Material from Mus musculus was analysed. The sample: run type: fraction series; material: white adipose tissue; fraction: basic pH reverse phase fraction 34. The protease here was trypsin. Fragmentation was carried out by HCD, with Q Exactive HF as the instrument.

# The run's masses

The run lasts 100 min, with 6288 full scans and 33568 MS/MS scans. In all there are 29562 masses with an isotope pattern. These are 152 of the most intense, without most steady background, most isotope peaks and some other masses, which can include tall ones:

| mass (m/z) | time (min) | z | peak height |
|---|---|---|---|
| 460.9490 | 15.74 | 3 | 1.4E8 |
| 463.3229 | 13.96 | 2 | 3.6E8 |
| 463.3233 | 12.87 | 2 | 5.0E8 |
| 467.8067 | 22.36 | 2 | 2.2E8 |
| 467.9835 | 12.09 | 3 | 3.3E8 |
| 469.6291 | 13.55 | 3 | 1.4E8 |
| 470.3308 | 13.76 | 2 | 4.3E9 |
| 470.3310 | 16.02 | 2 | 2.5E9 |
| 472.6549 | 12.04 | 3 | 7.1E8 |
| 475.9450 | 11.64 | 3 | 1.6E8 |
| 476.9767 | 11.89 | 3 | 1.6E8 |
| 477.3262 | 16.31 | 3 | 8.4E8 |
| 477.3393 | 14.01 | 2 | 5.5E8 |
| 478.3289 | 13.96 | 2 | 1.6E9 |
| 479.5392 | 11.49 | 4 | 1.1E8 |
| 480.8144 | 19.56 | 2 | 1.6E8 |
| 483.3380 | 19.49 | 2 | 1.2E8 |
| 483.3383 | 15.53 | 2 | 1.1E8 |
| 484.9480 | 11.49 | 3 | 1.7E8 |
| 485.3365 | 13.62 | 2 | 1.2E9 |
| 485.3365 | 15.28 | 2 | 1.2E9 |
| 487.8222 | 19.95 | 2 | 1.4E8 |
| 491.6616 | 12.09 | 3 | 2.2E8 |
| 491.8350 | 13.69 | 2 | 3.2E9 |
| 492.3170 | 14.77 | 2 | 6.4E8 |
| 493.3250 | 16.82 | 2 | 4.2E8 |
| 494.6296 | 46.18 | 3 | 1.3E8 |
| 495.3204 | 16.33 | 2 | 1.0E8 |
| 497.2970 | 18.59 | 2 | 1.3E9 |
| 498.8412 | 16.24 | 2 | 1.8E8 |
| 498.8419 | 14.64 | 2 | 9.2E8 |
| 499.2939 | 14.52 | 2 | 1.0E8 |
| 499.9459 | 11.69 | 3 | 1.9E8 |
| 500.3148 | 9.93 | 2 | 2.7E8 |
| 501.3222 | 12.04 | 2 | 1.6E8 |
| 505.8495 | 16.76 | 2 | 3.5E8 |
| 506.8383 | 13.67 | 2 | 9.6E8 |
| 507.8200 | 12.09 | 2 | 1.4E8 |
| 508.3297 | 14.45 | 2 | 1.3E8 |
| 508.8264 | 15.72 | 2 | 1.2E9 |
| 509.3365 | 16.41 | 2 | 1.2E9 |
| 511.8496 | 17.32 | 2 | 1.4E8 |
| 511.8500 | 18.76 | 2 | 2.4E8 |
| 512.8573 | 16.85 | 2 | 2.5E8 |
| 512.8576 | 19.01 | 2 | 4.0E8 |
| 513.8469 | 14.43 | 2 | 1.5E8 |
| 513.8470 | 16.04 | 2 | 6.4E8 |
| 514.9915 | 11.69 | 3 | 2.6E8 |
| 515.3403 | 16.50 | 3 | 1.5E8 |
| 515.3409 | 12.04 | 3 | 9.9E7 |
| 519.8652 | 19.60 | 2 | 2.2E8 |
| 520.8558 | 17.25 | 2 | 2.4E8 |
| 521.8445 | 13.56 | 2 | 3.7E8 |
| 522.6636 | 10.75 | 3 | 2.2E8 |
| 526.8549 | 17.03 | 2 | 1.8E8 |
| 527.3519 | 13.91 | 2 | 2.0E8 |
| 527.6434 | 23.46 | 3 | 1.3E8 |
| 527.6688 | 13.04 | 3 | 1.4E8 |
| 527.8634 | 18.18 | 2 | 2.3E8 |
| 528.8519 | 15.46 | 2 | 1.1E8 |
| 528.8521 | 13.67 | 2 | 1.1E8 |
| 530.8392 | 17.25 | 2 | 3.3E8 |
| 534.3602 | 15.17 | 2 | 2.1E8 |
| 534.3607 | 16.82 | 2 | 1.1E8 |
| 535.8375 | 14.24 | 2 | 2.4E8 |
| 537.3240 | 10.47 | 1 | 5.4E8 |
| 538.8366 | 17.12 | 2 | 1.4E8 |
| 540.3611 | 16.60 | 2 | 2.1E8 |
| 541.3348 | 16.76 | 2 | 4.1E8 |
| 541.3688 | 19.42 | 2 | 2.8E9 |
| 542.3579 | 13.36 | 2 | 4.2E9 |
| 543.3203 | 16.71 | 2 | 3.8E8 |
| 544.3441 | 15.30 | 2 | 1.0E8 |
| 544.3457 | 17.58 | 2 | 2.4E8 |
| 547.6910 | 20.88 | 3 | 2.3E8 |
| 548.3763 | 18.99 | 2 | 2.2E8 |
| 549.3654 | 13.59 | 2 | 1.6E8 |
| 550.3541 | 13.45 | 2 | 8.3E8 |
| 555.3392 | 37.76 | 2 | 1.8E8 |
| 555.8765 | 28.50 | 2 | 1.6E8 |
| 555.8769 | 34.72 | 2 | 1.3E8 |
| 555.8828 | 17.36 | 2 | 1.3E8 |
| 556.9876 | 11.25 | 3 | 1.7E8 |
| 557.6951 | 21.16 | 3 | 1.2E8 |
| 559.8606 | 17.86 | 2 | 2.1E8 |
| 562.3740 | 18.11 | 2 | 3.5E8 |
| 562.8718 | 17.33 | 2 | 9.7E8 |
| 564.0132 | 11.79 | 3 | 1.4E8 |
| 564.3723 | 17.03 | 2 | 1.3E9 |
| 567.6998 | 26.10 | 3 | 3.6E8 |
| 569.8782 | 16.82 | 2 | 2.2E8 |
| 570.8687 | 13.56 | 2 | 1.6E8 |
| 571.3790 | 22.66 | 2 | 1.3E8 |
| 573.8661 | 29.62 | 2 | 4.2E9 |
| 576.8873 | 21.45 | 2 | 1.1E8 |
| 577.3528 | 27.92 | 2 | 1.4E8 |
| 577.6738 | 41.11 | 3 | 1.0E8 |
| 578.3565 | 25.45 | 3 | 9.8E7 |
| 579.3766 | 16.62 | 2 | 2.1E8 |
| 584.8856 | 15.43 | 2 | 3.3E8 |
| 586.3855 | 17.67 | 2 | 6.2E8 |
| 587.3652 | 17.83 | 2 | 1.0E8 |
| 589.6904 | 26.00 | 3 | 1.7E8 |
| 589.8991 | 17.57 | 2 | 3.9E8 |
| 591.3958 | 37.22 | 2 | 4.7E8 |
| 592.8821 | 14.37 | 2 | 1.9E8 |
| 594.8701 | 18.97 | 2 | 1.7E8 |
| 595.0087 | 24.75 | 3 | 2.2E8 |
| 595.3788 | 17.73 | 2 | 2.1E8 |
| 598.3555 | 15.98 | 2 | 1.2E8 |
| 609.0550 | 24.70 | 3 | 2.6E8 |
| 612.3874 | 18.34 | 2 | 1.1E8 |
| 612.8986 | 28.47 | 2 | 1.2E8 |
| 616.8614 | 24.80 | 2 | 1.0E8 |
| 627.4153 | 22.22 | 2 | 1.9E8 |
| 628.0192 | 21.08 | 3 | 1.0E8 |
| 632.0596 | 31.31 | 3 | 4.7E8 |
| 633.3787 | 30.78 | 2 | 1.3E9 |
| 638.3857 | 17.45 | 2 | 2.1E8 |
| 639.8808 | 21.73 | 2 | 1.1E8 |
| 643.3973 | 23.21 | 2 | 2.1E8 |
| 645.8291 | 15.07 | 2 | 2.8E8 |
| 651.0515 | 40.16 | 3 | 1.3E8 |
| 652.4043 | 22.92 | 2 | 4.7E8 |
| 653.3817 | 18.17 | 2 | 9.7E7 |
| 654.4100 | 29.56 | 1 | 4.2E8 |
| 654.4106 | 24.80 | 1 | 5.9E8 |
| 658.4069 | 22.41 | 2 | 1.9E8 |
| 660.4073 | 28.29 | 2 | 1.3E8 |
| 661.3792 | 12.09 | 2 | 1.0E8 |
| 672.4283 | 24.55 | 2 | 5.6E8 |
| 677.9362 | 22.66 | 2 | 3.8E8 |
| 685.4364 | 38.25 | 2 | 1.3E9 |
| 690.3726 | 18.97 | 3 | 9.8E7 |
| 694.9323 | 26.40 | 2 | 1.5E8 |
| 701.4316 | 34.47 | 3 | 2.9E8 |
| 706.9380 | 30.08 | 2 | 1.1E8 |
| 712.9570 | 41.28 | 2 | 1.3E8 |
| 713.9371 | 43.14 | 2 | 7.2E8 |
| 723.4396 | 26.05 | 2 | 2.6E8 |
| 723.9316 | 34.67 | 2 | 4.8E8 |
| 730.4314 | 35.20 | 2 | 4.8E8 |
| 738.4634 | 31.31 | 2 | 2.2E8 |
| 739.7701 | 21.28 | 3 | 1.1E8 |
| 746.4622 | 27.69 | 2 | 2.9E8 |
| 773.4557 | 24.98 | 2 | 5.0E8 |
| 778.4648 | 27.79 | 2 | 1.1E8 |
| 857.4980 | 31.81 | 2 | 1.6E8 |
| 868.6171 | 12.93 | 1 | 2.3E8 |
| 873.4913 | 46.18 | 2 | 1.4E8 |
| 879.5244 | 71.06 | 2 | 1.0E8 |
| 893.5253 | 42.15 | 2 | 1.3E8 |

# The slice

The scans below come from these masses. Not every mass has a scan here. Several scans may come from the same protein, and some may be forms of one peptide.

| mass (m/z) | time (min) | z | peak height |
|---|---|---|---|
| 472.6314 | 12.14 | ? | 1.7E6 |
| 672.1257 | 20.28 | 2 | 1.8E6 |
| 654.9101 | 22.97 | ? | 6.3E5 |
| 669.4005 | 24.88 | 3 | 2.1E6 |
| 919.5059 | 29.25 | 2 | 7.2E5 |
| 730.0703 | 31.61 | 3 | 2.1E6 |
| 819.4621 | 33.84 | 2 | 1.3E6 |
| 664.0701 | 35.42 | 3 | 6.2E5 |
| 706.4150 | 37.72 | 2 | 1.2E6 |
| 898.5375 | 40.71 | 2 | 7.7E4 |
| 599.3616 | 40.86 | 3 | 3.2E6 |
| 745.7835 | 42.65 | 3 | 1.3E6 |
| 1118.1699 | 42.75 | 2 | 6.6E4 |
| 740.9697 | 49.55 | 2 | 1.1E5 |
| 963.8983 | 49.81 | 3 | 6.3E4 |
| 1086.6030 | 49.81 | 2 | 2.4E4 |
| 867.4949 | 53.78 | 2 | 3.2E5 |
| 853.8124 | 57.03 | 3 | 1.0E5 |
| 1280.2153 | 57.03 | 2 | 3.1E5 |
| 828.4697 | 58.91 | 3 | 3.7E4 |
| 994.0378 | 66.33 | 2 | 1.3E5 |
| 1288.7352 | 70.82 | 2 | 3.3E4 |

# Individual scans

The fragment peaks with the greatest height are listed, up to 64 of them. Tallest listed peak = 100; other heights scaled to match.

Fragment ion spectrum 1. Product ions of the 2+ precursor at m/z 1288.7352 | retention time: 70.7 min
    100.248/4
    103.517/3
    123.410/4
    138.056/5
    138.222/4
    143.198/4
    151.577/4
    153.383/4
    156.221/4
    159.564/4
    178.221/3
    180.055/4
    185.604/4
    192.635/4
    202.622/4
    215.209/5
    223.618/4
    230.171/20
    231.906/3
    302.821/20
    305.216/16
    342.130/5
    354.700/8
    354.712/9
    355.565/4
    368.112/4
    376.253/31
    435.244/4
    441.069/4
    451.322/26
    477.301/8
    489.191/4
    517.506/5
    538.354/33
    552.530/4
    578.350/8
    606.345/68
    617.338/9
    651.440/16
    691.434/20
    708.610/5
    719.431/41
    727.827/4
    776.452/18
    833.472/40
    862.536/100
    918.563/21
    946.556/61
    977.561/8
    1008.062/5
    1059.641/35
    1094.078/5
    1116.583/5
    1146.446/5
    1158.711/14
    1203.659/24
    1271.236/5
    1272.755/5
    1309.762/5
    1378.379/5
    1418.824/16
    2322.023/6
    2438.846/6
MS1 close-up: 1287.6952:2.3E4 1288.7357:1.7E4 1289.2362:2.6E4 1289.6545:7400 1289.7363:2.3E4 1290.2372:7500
Explained peaks: 451.322 [y1]; 538.354 [y2]; 651.440 [y3]; 862.536 [y5]; 977.561 [y6]; 1203.659 [y8]; 376.253 [b1]; 477.301 [b2]; 606.345 [b3]; 719.431 [b4]; 776.452 [b5]; 833.472 [b6]; 946.556 [b7]; 1059.641 [b8]; 1158.711 [b9]; 1272.755 [b10]; 578.350 [a3]; 691.434 [a4]; 918.563 [a7]; 342.130 [int PED]; 305.216 [cleaved tag]
Best candidate: [+304.2071]-ATEIGGILVNTPEDPNLSK[+304.2071] - very strong

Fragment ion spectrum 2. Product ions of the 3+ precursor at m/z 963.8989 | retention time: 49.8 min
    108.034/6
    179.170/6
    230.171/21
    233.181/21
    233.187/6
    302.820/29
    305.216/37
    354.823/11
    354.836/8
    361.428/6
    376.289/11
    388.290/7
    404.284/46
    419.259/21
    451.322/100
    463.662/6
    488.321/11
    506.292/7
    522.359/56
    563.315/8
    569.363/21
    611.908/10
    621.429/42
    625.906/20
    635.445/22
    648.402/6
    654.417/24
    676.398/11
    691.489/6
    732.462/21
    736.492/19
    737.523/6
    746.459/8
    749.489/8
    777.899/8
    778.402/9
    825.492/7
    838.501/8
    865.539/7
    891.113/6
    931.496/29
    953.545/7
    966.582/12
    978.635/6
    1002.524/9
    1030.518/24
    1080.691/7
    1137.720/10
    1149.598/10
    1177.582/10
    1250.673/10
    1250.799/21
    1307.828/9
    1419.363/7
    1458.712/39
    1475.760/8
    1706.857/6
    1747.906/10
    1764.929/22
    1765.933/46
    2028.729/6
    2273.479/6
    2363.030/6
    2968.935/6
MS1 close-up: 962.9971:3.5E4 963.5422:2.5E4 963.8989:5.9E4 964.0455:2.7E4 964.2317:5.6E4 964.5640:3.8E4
Explained peaks: 451.322 [y1]; 522.359 [y2]; 635.445 [y3]; 736.492 [y4]; 865.539 [y5]; 966.582 [y6]; 737.523 [b1]; 1080.691 [b4]; 1137.720 [b5]; 569.363 [b5(2+)]; 1250.799 [b6]; 625.906 [b6(2+)]; 1307.828 [b7]; 654.417 [b7(2+)]; 746.459 [b9(2+)]; 838.501 [b11-H2O(2+)]; 953.545 [b13-H2O(2+)]; 305.216 [cleaved tag]
Best candidate: [+304.2071]-K[+304.2071]EITGIGPSTTTETETIAK[+304.2071] - very strong

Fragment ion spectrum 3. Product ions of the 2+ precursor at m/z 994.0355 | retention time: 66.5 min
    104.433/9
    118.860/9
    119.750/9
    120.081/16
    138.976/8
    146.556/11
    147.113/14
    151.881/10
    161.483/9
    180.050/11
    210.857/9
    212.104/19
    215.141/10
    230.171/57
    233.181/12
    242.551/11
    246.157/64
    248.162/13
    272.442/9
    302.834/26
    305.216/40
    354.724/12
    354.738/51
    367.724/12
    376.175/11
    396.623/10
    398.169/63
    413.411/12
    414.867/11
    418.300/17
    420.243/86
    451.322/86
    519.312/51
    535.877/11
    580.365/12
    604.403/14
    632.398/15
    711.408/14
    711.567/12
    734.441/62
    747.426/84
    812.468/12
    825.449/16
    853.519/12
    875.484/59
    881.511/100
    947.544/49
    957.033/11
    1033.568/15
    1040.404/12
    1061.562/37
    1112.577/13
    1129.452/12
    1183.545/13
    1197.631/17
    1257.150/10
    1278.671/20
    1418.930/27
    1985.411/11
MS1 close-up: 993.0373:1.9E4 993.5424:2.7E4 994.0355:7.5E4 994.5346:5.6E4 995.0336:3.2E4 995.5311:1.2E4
Explained peaks: 451.322 [y1]; 580.365 [y2]; 711.408 [y3]; 825.449 [y4]; 1112.577 [y6]; 420.243 [b1]; 519.312 [b2]; 632.398 [b3]; 747.426 [b4]; 875.484 [b5]; 1061.562 [b6]; 604.403 [a3]; 1033.568 [a6]; 305.216 [cleaved tag]
Best candidate: [+304.2071]-DVLDQWTNMEK[+304.2071] - very strong

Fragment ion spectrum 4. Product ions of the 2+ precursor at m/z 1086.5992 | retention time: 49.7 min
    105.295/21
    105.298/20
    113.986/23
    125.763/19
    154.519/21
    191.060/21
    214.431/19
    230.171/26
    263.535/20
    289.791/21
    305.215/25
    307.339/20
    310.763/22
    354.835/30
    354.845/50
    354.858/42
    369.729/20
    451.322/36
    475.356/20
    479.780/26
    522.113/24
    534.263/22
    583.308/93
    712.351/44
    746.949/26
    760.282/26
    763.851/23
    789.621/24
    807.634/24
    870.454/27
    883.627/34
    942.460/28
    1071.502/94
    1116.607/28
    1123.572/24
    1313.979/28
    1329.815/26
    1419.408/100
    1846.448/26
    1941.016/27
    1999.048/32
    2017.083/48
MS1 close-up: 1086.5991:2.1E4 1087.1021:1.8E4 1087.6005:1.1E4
Explained peaks: 451.322 [y1]; 883.627 [y2]; 1329.815 [y6]; 583.308 [b2]; 712.351 [b3]; 942.460 [b5]; 1071.502 [b6]; 305.215 [cleaved tag]
Best candidate: [+304.2071]-YDEMVESMK[+304.2071]K[+304.2071] - very strong

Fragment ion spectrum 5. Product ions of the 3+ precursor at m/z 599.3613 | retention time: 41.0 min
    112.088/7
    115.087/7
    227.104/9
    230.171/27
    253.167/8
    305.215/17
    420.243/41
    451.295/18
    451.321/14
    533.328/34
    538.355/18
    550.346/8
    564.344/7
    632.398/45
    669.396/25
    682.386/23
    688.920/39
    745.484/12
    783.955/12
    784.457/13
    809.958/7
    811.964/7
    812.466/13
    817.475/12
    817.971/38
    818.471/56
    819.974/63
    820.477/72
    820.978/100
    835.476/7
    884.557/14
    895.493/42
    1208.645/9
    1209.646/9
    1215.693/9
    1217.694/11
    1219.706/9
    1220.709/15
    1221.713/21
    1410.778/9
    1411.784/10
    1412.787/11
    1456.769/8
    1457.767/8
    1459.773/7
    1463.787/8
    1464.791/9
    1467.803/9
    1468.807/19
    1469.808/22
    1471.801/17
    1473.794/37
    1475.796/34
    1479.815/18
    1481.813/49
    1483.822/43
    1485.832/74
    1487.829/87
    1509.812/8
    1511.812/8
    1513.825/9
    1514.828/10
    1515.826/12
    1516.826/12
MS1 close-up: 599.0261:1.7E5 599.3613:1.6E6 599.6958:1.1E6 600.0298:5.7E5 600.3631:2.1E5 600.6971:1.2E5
Explained peaks: 451.321 [y1]; 538.355 [y2]; 669.396 [y3]; 895.493 [y5]; 688.920 [y9(2+)]; 420.243 [b1]; 533.328 [b2]; 632.398 [b3]; 745.484 [b4]; 451.295 [b5(2+)]; 564.344 [b7(2+)]; 884.557 [b5-NH3]; 112.088 [imm. R-NH3]; 305.215 [cleaved tag]
Best candidate: [+304.2071]-DIVLRPEMSK[+304.2071] - very strong

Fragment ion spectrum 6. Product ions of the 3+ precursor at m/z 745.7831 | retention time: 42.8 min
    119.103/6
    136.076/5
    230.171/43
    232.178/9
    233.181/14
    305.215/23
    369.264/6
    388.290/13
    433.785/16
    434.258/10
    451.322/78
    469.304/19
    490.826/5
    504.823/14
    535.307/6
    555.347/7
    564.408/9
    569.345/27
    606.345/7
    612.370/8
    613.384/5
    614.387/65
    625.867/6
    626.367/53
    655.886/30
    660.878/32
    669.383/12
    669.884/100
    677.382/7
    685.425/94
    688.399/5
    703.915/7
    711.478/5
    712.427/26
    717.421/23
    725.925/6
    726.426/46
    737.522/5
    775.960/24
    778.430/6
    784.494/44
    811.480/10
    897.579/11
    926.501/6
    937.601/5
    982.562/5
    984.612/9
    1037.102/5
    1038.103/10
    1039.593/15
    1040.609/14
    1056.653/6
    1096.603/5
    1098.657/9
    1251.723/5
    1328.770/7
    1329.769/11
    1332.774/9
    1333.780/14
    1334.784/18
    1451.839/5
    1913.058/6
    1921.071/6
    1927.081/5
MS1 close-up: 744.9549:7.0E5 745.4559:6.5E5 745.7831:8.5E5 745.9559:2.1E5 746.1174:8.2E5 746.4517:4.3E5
Explained peaks: 451.322 [y1]; 614.387 [y2]; 685.425 [y3]; 784.494 [y4]; 897.579 [y5]; 984.612 [y6]; 1098.657 [y7]; 737.522 [b1]; 369.264 [b1(2+)]; 433.785 [b2(2+)]; 937.601 [b3]; 469.304 [b3(2+)]; 504.823 [b4(2+)]; 569.345 [b5(2+)]; 1251.723 [b6]; 626.367 [b6(2+)]; 669.884 [b7(2+)]; 1451.839 [b8]; 726.426 [b8(2+)]; 775.960 [b9(2+)]; 811.480 [b10(2+)]; 660.878 [b7-H2O(2+)]; 717.421 [b8-H2O(2+)]; 136.076 [imm. Y]; 305.215 [cleaved tag]
Best candidate: [+304.2071]-K[+304.2071]EAAENSLVAYK[+304.2071] - very strong

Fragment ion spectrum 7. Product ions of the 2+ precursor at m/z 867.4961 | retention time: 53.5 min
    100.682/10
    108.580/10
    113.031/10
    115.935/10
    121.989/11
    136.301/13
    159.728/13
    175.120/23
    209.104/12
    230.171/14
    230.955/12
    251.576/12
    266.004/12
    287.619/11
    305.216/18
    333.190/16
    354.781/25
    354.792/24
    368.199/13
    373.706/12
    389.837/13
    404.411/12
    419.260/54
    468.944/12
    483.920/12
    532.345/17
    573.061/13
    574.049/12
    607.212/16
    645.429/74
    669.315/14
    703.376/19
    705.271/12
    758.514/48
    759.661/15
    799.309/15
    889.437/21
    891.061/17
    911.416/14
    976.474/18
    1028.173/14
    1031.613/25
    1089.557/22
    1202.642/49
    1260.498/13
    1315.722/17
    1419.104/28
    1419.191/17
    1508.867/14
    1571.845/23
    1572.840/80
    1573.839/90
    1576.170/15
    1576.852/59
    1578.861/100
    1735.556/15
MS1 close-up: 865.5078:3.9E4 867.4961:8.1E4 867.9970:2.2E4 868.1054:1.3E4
Explained peaks: 175.120 [y1]; 333.190 [y3]; 703.376 [y6]; 889.437 [y8]; 976.474 [y9]; 1089.557 [y10]; 1202.642 [y11]; 1315.722 [y12]; 419.260 [b1]; 532.345 [b2]; 645.429 [b3]; 758.514 [b4]; 1031.613 [b7]; 305.216 [cleaved tag]
Best candidate: [+304.2071]-NLLLSGEQLEASR - very strong

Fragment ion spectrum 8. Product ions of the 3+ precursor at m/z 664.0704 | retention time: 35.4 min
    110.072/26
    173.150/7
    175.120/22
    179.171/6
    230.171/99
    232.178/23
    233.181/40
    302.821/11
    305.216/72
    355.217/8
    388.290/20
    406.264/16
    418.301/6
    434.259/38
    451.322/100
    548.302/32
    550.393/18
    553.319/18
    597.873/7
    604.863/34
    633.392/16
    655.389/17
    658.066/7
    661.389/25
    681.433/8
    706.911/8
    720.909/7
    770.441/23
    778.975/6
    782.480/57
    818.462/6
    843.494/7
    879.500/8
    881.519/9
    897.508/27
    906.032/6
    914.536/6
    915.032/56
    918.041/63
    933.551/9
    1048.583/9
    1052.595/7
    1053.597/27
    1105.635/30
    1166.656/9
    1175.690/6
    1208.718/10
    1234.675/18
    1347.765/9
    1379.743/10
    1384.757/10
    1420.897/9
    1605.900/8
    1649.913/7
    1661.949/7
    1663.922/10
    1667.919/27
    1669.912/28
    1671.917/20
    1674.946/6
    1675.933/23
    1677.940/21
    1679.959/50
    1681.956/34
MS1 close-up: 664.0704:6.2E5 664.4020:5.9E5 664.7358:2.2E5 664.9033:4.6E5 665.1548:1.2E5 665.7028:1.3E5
Explained peaks: 451.322 [y1]; 550.393 [y2]; 681.433 [y3]; 782.480 [y4]; 897.508 [y5]; 778.975 [y8(2+)]; 434.259 [b1]; 548.302 [b2]; 661.389 [b3]; 1208.718 [b5]; 604.863 [b5(2+)]; 655.389 [b6(2+)]; 720.909 [b7(2+)]; 770.441 [b8(2+)]; 879.500 [y5-H2O]; 406.264 [a1]; 633.392 [a3]; 658.066 [precursor-H2O(3+)]; 305.216 [cleaved tag]
Best candidate: [+304.2071]-ENLK[+304.2071]DTMVK[+304.2071] - very strong

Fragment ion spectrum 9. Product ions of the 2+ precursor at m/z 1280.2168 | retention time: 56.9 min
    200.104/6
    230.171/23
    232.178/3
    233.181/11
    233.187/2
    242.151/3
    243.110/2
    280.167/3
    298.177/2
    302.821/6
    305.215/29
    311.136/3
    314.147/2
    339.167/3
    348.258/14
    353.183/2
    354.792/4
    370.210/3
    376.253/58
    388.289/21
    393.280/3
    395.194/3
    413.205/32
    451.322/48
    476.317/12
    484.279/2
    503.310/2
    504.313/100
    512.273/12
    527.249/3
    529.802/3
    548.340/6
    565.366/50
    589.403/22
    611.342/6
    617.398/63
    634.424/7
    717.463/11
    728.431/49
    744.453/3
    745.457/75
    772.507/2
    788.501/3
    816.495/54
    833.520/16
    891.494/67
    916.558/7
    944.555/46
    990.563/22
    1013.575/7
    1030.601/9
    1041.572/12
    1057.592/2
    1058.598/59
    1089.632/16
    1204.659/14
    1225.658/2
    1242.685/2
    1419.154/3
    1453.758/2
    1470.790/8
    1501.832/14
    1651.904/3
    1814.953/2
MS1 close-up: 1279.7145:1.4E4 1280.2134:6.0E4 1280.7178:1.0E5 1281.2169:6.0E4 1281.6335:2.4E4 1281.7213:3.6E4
Explained peaks: 451.322 [y1]; 565.366 [y2]; 728.431 [y3]; 891.494 [y4]; 990.563 [y5]; 1089.632 [y6]; 1204.659 [y7]; 1501.832 [y10]; 376.253 [b1]; 504.313 [b2]; 617.398 [b3]; 745.457 [b4]; 816.495 [b5]; 944.555 [b6]; 1058.598 [b7]; 1242.685 [b9]; 1470.790 [b11]; 548.340 [y2-NH3]; 1041.572 [b7-NH3]; 1225.658 [b9-NH3]; 1453.758 [b11-NH3]; 1651.904 [b13-NH3]; 348.258 [a1]; 476.317 [a2]; 589.403 [a3]; 717.463 [a4]; 788.501 [a5]; 916.558 [a6]; 1030.601 [a7]; 200.104 [int QA]; 242.151 [int QI]; 243.110 [int QN]; 280.167 [int PSI-H2O]; 298.177 [int PSI]; 314.147 [int AQN]; 370.210 [int QIQ]; 413.205 [int PSID]; 512.273 [int PSIDV]; 611.342 [int PSIDVV]; 305.215 [cleaved tag]
Best candidate: [+304.2071]-AQIQAQNPSIDVVYYNK[+304.2071] - very strong

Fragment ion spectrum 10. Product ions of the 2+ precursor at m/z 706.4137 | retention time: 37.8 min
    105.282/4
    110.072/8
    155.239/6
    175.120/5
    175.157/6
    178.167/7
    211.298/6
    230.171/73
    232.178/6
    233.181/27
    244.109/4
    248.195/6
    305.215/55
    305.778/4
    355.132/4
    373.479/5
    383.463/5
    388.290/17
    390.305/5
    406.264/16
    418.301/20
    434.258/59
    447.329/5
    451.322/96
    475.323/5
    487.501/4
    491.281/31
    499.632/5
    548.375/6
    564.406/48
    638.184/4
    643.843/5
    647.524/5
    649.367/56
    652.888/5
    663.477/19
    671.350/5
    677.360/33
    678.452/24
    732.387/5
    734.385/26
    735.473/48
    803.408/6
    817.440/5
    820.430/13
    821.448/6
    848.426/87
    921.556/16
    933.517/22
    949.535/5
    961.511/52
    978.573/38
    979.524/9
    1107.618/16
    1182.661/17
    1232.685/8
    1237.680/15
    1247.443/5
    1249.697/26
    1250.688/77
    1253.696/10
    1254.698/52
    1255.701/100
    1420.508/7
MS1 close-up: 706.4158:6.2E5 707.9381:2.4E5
Explained peaks: 451.322 [y1]; 564.406 [y2]; 678.452 [y3]; 735.473 [y4]; 921.556 [y5]; 978.573 [y6]; 434.258 [b1]; 491.281 [b2]; 677.360 [b3]; 734.385 [b4]; 848.426 [b5]; 961.511 [b6]; 406.264 [a1]; 649.367 [a3]; 820.430 [a5]; 933.517 [a6]; 244.109 [int GW]; 305.215 [cleaved tag]
Best candidate: [+304.2071]-EGWGNLK[+304.2071] - strong

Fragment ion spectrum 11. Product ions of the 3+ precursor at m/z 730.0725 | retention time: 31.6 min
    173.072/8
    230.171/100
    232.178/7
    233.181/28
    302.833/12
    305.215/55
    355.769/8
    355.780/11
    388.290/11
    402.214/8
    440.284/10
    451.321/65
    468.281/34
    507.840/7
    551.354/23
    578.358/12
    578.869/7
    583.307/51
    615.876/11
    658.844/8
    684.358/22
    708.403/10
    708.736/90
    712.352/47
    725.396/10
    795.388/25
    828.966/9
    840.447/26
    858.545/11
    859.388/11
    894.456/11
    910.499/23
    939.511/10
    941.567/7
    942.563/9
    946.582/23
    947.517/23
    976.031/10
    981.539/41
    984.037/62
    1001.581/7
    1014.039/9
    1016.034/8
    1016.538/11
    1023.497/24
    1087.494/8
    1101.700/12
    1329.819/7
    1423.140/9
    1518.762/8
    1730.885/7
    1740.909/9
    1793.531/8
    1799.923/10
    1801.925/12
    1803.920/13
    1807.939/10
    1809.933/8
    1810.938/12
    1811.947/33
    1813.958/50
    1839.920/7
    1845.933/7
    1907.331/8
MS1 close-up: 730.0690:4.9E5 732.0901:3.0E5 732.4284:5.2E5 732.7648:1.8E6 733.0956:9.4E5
Compared with scan 4, this peptide measures about 16.01 Da heavier. Shared peaks include that scan's b2, b3, y1 and y6. Shifted by that mass: that scan's b6 to 1087.494.
Explained peaks: 451.321 [y1]; 507.840 [y3(2+)]; 1101.700 [y4]; 551.354 [y4(2+)]; 615.876 [y5(2+)]; 1329.819 [y6]; 468.281 [b1]; 583.307 [b2]; 712.352 [b3]; 859.388 [b4]; 1087.494 [b6]; 795.388 [b4-CH4SO]; 894.456 [b5-CH4SO]; 1023.497 [b6-CH4SO]; 440.284 [a1]; 684.358 [a3]; 708.736 [precursor-CH4SO(3+)]; 305.215 [cleaved tag]
Best candidate: [+304.2071]-YDEM[+15.9949]VESMK[+304.2071]K[+304.2071] - very strong

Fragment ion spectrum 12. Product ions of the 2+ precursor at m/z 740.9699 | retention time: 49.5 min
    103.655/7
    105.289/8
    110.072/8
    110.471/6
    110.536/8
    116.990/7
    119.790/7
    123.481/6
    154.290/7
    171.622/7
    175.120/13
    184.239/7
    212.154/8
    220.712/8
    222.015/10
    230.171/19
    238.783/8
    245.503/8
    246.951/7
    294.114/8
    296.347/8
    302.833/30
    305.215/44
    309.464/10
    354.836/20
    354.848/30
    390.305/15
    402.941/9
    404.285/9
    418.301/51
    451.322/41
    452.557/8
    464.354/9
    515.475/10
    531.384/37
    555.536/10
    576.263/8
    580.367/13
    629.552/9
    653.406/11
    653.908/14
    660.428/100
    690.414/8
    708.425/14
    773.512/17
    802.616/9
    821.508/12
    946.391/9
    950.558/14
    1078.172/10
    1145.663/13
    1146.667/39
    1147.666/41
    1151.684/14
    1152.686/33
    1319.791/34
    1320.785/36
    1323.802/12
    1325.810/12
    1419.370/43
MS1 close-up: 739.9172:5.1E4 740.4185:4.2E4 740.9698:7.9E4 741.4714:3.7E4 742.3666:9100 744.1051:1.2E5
Explained peaks: 451.322 [y1]; 580.367 [y2]; 708.425 [y3]; 821.508 [y4]; 950.558 [y5]; 418.301 [b1]; 531.384 [b2]; 660.428 [b3]; 773.512 [b4]; 690.414 [y3-H2O]; 390.305 [a1]; 305.215 [cleaved tag]
Best candidate: [+304.2071]-LIEIQEK[+304.2071] - weak; or [+304.2071]-LLEIQEK[+304.2071] - weak

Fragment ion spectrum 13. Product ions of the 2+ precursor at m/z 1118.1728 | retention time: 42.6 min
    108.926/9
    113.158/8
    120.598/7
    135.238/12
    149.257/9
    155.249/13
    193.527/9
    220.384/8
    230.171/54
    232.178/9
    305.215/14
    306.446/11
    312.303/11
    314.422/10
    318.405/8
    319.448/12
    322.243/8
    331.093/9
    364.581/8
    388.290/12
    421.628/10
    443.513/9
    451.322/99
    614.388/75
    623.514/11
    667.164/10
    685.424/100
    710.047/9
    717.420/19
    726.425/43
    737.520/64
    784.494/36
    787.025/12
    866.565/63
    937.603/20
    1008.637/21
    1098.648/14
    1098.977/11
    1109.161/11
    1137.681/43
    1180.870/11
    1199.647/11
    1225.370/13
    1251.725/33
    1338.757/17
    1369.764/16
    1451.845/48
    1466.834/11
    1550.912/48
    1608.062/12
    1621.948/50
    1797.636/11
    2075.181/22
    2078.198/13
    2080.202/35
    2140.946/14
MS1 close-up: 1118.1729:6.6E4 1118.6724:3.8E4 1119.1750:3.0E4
The same neutral mass as scan 6, at another charge and at about the same time. Recurring here: scan 6's b6, b8, b8(2+), y1, y2, y3, y4 and y7.
Explained peaks: 451.322 [y1]; 614.388 [y2]; 685.424 [y3]; 784.494 [y4]; 1098.648 [y7]; 1369.764 [y10]; 737.520 [b1]; 866.565 [b2]; 937.603 [b3]; 1008.637 [b4]; 1137.681 [b5]; 1251.725 [b6]; 1338.757 [b7]; 1451.845 [b8]; 726.425 [b8(2+)]; 1550.912 [b9]; 1621.948 [b10]; 717.420 [b8-H2O(2+)]; 1109.161 [precursor-H2O(2+)]; 305.215 [cleaved tag]
Best candidate: [+304.2071]-K[+304.2071]EAAENSLVAYK[+304.2071] - very strong

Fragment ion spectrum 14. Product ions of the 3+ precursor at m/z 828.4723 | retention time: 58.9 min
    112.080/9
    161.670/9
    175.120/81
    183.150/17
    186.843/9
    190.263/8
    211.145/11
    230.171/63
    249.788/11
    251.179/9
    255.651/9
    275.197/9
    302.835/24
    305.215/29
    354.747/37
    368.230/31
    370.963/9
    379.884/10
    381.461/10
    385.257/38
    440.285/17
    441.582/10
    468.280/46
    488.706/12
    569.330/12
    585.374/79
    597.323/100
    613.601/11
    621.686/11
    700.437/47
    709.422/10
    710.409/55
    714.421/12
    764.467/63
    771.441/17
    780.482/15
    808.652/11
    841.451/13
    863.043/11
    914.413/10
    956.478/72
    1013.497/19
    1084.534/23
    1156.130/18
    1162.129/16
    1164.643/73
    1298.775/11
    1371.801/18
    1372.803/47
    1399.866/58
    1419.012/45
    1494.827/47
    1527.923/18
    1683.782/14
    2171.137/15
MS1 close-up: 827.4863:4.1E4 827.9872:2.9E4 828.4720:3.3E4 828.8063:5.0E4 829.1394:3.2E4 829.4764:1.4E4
Explained peaks: 175.120 [y1]; 385.257 [y3]; 585.374 [y5]; 714.421 [y6]; 771.441 [y7]; 1399.866 [y10]; 700.437 [y10(2+)]; 1527.923 [y12]; 764.467 [y12(2+)]; 468.280 [b1]; 597.323 [b2]; 710.409 [b3]; 841.451 [b4]; 956.478 [b5]; 1013.497 [b6]; 1084.534 [b7]; 368.230 [y3-NH3]; 440.285 [a1]; 569.330 [a2]; 183.150 [int IP-CO]; 211.145 [int IP]; 305.215 [cleaved tag]
Best candidate: [+304.2071]-YEIMDGAPVK[+304.2071]GESIPIR - very strong

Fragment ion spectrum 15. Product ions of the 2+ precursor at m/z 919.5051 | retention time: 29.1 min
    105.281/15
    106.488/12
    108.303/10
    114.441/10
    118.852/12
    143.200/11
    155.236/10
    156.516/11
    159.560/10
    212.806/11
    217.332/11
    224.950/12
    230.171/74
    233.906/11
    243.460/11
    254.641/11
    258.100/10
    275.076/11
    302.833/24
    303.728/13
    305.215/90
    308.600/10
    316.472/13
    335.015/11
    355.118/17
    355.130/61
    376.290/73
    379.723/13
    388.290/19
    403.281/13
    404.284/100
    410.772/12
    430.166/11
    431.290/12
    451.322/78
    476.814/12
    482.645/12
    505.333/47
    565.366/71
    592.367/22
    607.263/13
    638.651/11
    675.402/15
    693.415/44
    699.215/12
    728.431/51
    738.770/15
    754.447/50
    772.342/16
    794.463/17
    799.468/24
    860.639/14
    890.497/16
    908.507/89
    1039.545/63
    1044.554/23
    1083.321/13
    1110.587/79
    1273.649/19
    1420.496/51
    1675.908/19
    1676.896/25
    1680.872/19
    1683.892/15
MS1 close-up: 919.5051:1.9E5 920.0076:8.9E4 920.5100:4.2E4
Explained peaks: 451.322 [y1]; 565.366 [y2]; 728.431 [y3]; 799.468 [y4]; 1044.554 [y6]; 404.284 [b1]; 505.333 [b2]; 592.367 [b3]; 693.415 [b4]; 794.463 [b5]; 908.507 [b6]; 1039.545 [b7]; 1110.587 [b8]; 1273.649 [b9]; 675.402 [b4-H2O]; 890.497 [b6-H2O]; 376.290 [a1]; 305.215 [cleaved tag]
Best candidate: [+304.2071]-VTSTTNMAYNK[+304.2071] - very strong

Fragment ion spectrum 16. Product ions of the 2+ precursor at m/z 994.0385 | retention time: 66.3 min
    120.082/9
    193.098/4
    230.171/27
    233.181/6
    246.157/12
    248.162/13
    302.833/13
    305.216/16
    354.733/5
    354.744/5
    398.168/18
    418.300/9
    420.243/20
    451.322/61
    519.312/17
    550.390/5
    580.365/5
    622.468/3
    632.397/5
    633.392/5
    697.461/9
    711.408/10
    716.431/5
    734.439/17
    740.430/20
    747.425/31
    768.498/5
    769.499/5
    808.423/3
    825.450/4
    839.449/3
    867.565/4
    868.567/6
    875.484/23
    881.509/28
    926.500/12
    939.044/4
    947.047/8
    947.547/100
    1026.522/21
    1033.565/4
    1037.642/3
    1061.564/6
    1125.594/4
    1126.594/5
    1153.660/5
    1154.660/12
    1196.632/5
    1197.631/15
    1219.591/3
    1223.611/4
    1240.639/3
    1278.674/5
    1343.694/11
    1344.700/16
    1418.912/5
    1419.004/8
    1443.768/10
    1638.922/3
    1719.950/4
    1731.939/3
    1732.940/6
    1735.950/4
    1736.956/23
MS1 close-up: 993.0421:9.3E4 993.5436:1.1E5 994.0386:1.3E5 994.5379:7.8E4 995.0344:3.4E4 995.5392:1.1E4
Same precursor as scan 3 and at about the same time. Recurring here: scan 3's b3, b4, b5, b6, y1, y2, y3 and y4.
Explained peaks: 451.322 [y1]; 580.365 [y2]; 711.408 [y3]; 825.450 [y4]; 926.500 [y5]; 1240.639 [y7]; 420.243 [b1]; 519.312 [b2]; 632.397 [b3]; 747.425 [b4]; 875.484 [b5]; 1061.564 [b6]; 808.423 [y4-NH3]; 1223.611 [y7-NH3]; 1033.565 [a6]; 305.216 [cleaved tag]
Best candidate: [+304.2071]-DVLDQWTNMEK[+304.2071] - strong

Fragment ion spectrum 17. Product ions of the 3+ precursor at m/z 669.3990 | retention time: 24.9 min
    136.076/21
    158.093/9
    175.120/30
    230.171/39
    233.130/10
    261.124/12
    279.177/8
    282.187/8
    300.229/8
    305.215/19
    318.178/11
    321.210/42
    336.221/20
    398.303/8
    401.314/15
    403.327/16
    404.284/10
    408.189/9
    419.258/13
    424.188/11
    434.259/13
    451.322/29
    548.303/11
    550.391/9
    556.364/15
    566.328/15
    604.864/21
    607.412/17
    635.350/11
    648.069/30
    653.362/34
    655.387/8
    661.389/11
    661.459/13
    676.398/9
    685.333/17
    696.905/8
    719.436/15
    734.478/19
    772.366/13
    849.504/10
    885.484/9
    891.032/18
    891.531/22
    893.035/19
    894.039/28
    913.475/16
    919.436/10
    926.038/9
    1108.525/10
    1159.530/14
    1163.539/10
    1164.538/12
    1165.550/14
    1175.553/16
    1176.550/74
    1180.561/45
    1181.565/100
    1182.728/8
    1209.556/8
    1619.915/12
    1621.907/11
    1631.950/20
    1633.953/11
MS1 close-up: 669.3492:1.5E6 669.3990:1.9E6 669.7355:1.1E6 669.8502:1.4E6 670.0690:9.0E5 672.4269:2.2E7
Compared with scan 8, this peptide measures about 15.99 Da heavier. The peaks in common include that scan's b1, b2, b3, b5(2+), b6(2+), y1 and y2.
Explained peaks: 451.322 [y1]; 550.391 [y2]; 434.259 [b1]; 548.303 [b2]; 661.389 [b3]; 604.864 [b5(2+)]; 655.387 [b6(2+)]; 734.478 [y4-CH4SO]; 849.504 [y5-CH4SO]; 648.069 [precursor-CH4SO(3+)]; 305.215 [cleaved tag]
Best candidate: [+304.2071]-ENLK[+304.2071]DTM[+15.9949]VK[+304.2071] - strong

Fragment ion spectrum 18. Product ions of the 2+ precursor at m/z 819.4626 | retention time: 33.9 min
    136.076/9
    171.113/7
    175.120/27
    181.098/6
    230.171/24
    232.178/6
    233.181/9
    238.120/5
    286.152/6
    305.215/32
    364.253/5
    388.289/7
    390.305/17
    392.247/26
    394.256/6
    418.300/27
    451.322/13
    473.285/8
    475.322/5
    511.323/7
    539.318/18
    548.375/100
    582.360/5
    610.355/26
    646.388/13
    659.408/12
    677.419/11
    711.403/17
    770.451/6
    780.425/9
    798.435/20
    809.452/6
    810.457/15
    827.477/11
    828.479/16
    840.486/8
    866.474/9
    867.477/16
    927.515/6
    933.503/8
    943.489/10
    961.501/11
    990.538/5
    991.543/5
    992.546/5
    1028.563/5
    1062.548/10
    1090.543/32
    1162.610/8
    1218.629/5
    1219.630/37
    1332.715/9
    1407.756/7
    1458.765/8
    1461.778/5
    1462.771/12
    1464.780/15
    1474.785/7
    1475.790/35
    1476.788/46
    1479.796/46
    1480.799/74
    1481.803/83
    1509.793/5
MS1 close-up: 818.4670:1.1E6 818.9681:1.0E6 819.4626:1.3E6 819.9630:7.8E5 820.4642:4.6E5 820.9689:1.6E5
Explained peaks: 451.322 [y1]; 548.375 [y2]; 677.419 [y3]; 840.486 [y4]; 927.515 [y5]; 1028.563 [y6]; 392.247 [b1]; 539.318 [b2]; 610.355 [b3]; 711.403 [b4]; 798.435 [b5]; 961.501 [b6]; 1090.543 [b7]; 659.408 [y3-H2O]; 780.425 [b5-H2O]; 943.489 [b6-H2O]; 364.253 [a1]; 511.323 [a2]; 582.360 [a3]; 933.503 [a6]; 1062.548 [a7]; 810.457 [precursor-H2O(2+)]; 136.076 [imm. Y]; 305.215 [cleaved tag]
Best candidate: [+304.2071]-SFATSYEPK[+304.2071] - very strong
Likely interfering peptide: [+304.2071]-LGGNYGPTVAVQR/2 at m/z 818.47, with 175.120 [y1]; 473.285 [y4]; 475.322 [b2]; 646.388 [b4]; 770.451 [y7]; 809.452 [b5]; 827.477 [y8]; 866.474 [b6]; 990.538 [y9]; 1218.629 [y12]

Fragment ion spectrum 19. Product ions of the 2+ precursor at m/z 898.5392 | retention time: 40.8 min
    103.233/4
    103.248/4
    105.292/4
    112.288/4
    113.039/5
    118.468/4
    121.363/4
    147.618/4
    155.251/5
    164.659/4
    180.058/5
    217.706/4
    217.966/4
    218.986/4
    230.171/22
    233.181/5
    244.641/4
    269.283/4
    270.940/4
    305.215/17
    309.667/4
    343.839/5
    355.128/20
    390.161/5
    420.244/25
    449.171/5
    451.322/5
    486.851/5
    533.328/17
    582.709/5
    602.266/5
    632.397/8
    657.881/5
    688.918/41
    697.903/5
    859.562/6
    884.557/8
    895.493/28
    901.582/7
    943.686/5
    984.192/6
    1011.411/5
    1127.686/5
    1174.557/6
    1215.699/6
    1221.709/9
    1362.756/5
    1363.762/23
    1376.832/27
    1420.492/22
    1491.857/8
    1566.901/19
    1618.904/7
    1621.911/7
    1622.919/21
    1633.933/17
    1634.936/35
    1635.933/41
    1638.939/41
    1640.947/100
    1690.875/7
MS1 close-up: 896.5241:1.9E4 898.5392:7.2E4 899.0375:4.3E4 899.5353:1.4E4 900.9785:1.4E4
Same neutral mass as scan 5, at another charge and at about the same time. The peaks in common include scan 5's b1, b2, b3, y1, y5 and y9(2+).
Explained peaks: 451.322 [y1]; 895.493 [y5]; 1376.832 [y9]; 688.918 [y9(2+)]; 420.244 [b1]; 533.328 [b2]; 632.397 [b3]; 901.582 [b5]; 1127.686 [b7]; 884.557 [b5-NH3]; 305.215 [cleaved tag]
Best candidate: [+304.2071]-DIVLRPEMSK[+304.2071] - very strong

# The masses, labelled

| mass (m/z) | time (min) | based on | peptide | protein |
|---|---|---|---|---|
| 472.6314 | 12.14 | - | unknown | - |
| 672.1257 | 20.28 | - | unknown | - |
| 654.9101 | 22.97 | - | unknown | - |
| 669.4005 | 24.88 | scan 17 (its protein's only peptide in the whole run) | [+304.2071]-ENLK[+304.2071]DTM[+15.9949]VK[+304.2071] | Cd151 (rests on one peptide) |
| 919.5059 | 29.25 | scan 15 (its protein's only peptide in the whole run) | [+304.2071]-VTSTTNMAYNK[+304.2071] | Pdlim5 (rests on one peptide) |
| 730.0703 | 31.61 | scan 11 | [+304.2071]-YDEM[+15.9949]VESMK[+304.2071]K[+304.2071] | Ywhae |
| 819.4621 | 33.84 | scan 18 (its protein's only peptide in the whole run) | [+304.2071]-SFATSYEPK[+304.2071] | Slc1a5 (rests on one peptide) |
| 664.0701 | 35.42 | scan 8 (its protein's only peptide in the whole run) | [+304.2071]-ENLK[+304.2071]DTMVK[+304.2071] | Cd151 (rests on one peptide) |
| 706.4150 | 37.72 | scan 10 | [+304.2071]-EGWGNLK[+304.2071] | Acsm3 |
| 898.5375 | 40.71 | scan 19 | [+304.2071]-DIVLRPEMSK[+304.2071] | Ephx2 |
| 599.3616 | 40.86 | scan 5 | [+304.2071]-DIVLRPEMSK[+304.2071] | Ephx2 |
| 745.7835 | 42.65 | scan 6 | [+304.2071]-K[+304.2071]EAAENSLVAYK[+304.2071] | Ywhae |
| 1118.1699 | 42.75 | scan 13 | [+304.2071]-K[+304.2071]EAAENSLVAYK[+304.2071] | Ywhae |
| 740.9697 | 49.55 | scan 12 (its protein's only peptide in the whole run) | [+304.2071]-LIEIQEK[+304.2071] (I or L uncertain) | Pcm1 (or a close relative) (rests on one peptide) |
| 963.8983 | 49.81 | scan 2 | [+304.2071]-K[+304.2071]EITGIGPSTTTETETIAK[+304.2071] | Vps26a |
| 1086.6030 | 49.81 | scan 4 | [+304.2071]-YDEMVESMK[+304.2071]K[+304.2071] | Ywhae |
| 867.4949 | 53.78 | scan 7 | [+304.2071]-NLLLSGEQLEASR | Sfxn3 |
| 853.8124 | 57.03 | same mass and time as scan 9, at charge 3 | [+304.2071]-AQIQAQNPSIDVVYYNK[+304.2071] | Sfxn3 |
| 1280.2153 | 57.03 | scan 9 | [+304.2071]-AQIQAQNPSIDVVYYNK[+304.2071] | Sfxn3 |
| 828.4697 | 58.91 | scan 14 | [+304.2071]-YEIMDGAPVK[+304.2071]GESIPIR | Vps26a |
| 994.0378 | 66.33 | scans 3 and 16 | [+304.2071]-DVLDQWTNMEK[+304.2071] | Acsm3 |
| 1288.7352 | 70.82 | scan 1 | [+304.2071]-ATEIGGILVNTPEDPNLSK[+304.2071] | Ephx2 |

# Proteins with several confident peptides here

- Scans 1, 5 and 19: 2 peptides of Bifunctional epoxide hydrolase 2 (Ephx2, P34914). These scans cover residues 421-439 and 495-504 of its 554 residues.
- Scans 2 and 14: 2 peptides of Vacuolar protein sorting-associated protein 26A (Vps26a, P40336). These scans cover residues 214-249 of its 327 residues.
- Scans 3, 10 and 16: 2 peptides of Acyl-coenzyme A synthetase ACSM3, mitochondrial (Acsm3, Q3UNX5). These scans cover residues 57-67 and 197-203 of its 580 residues.
- Scans 4, 6, 11 and 13: 2 peptides of 14-3-3 protein epsilon (Ywhae, P62259). These scans cover residues 20-29 and 142-153 of its 255 residues.
- Scans 7 and 9: 2 peptides of Sideroflexin-3 (Sfxn3, Q91V61). These scans cover residues 35-47 and 303-319 of its 321 residues.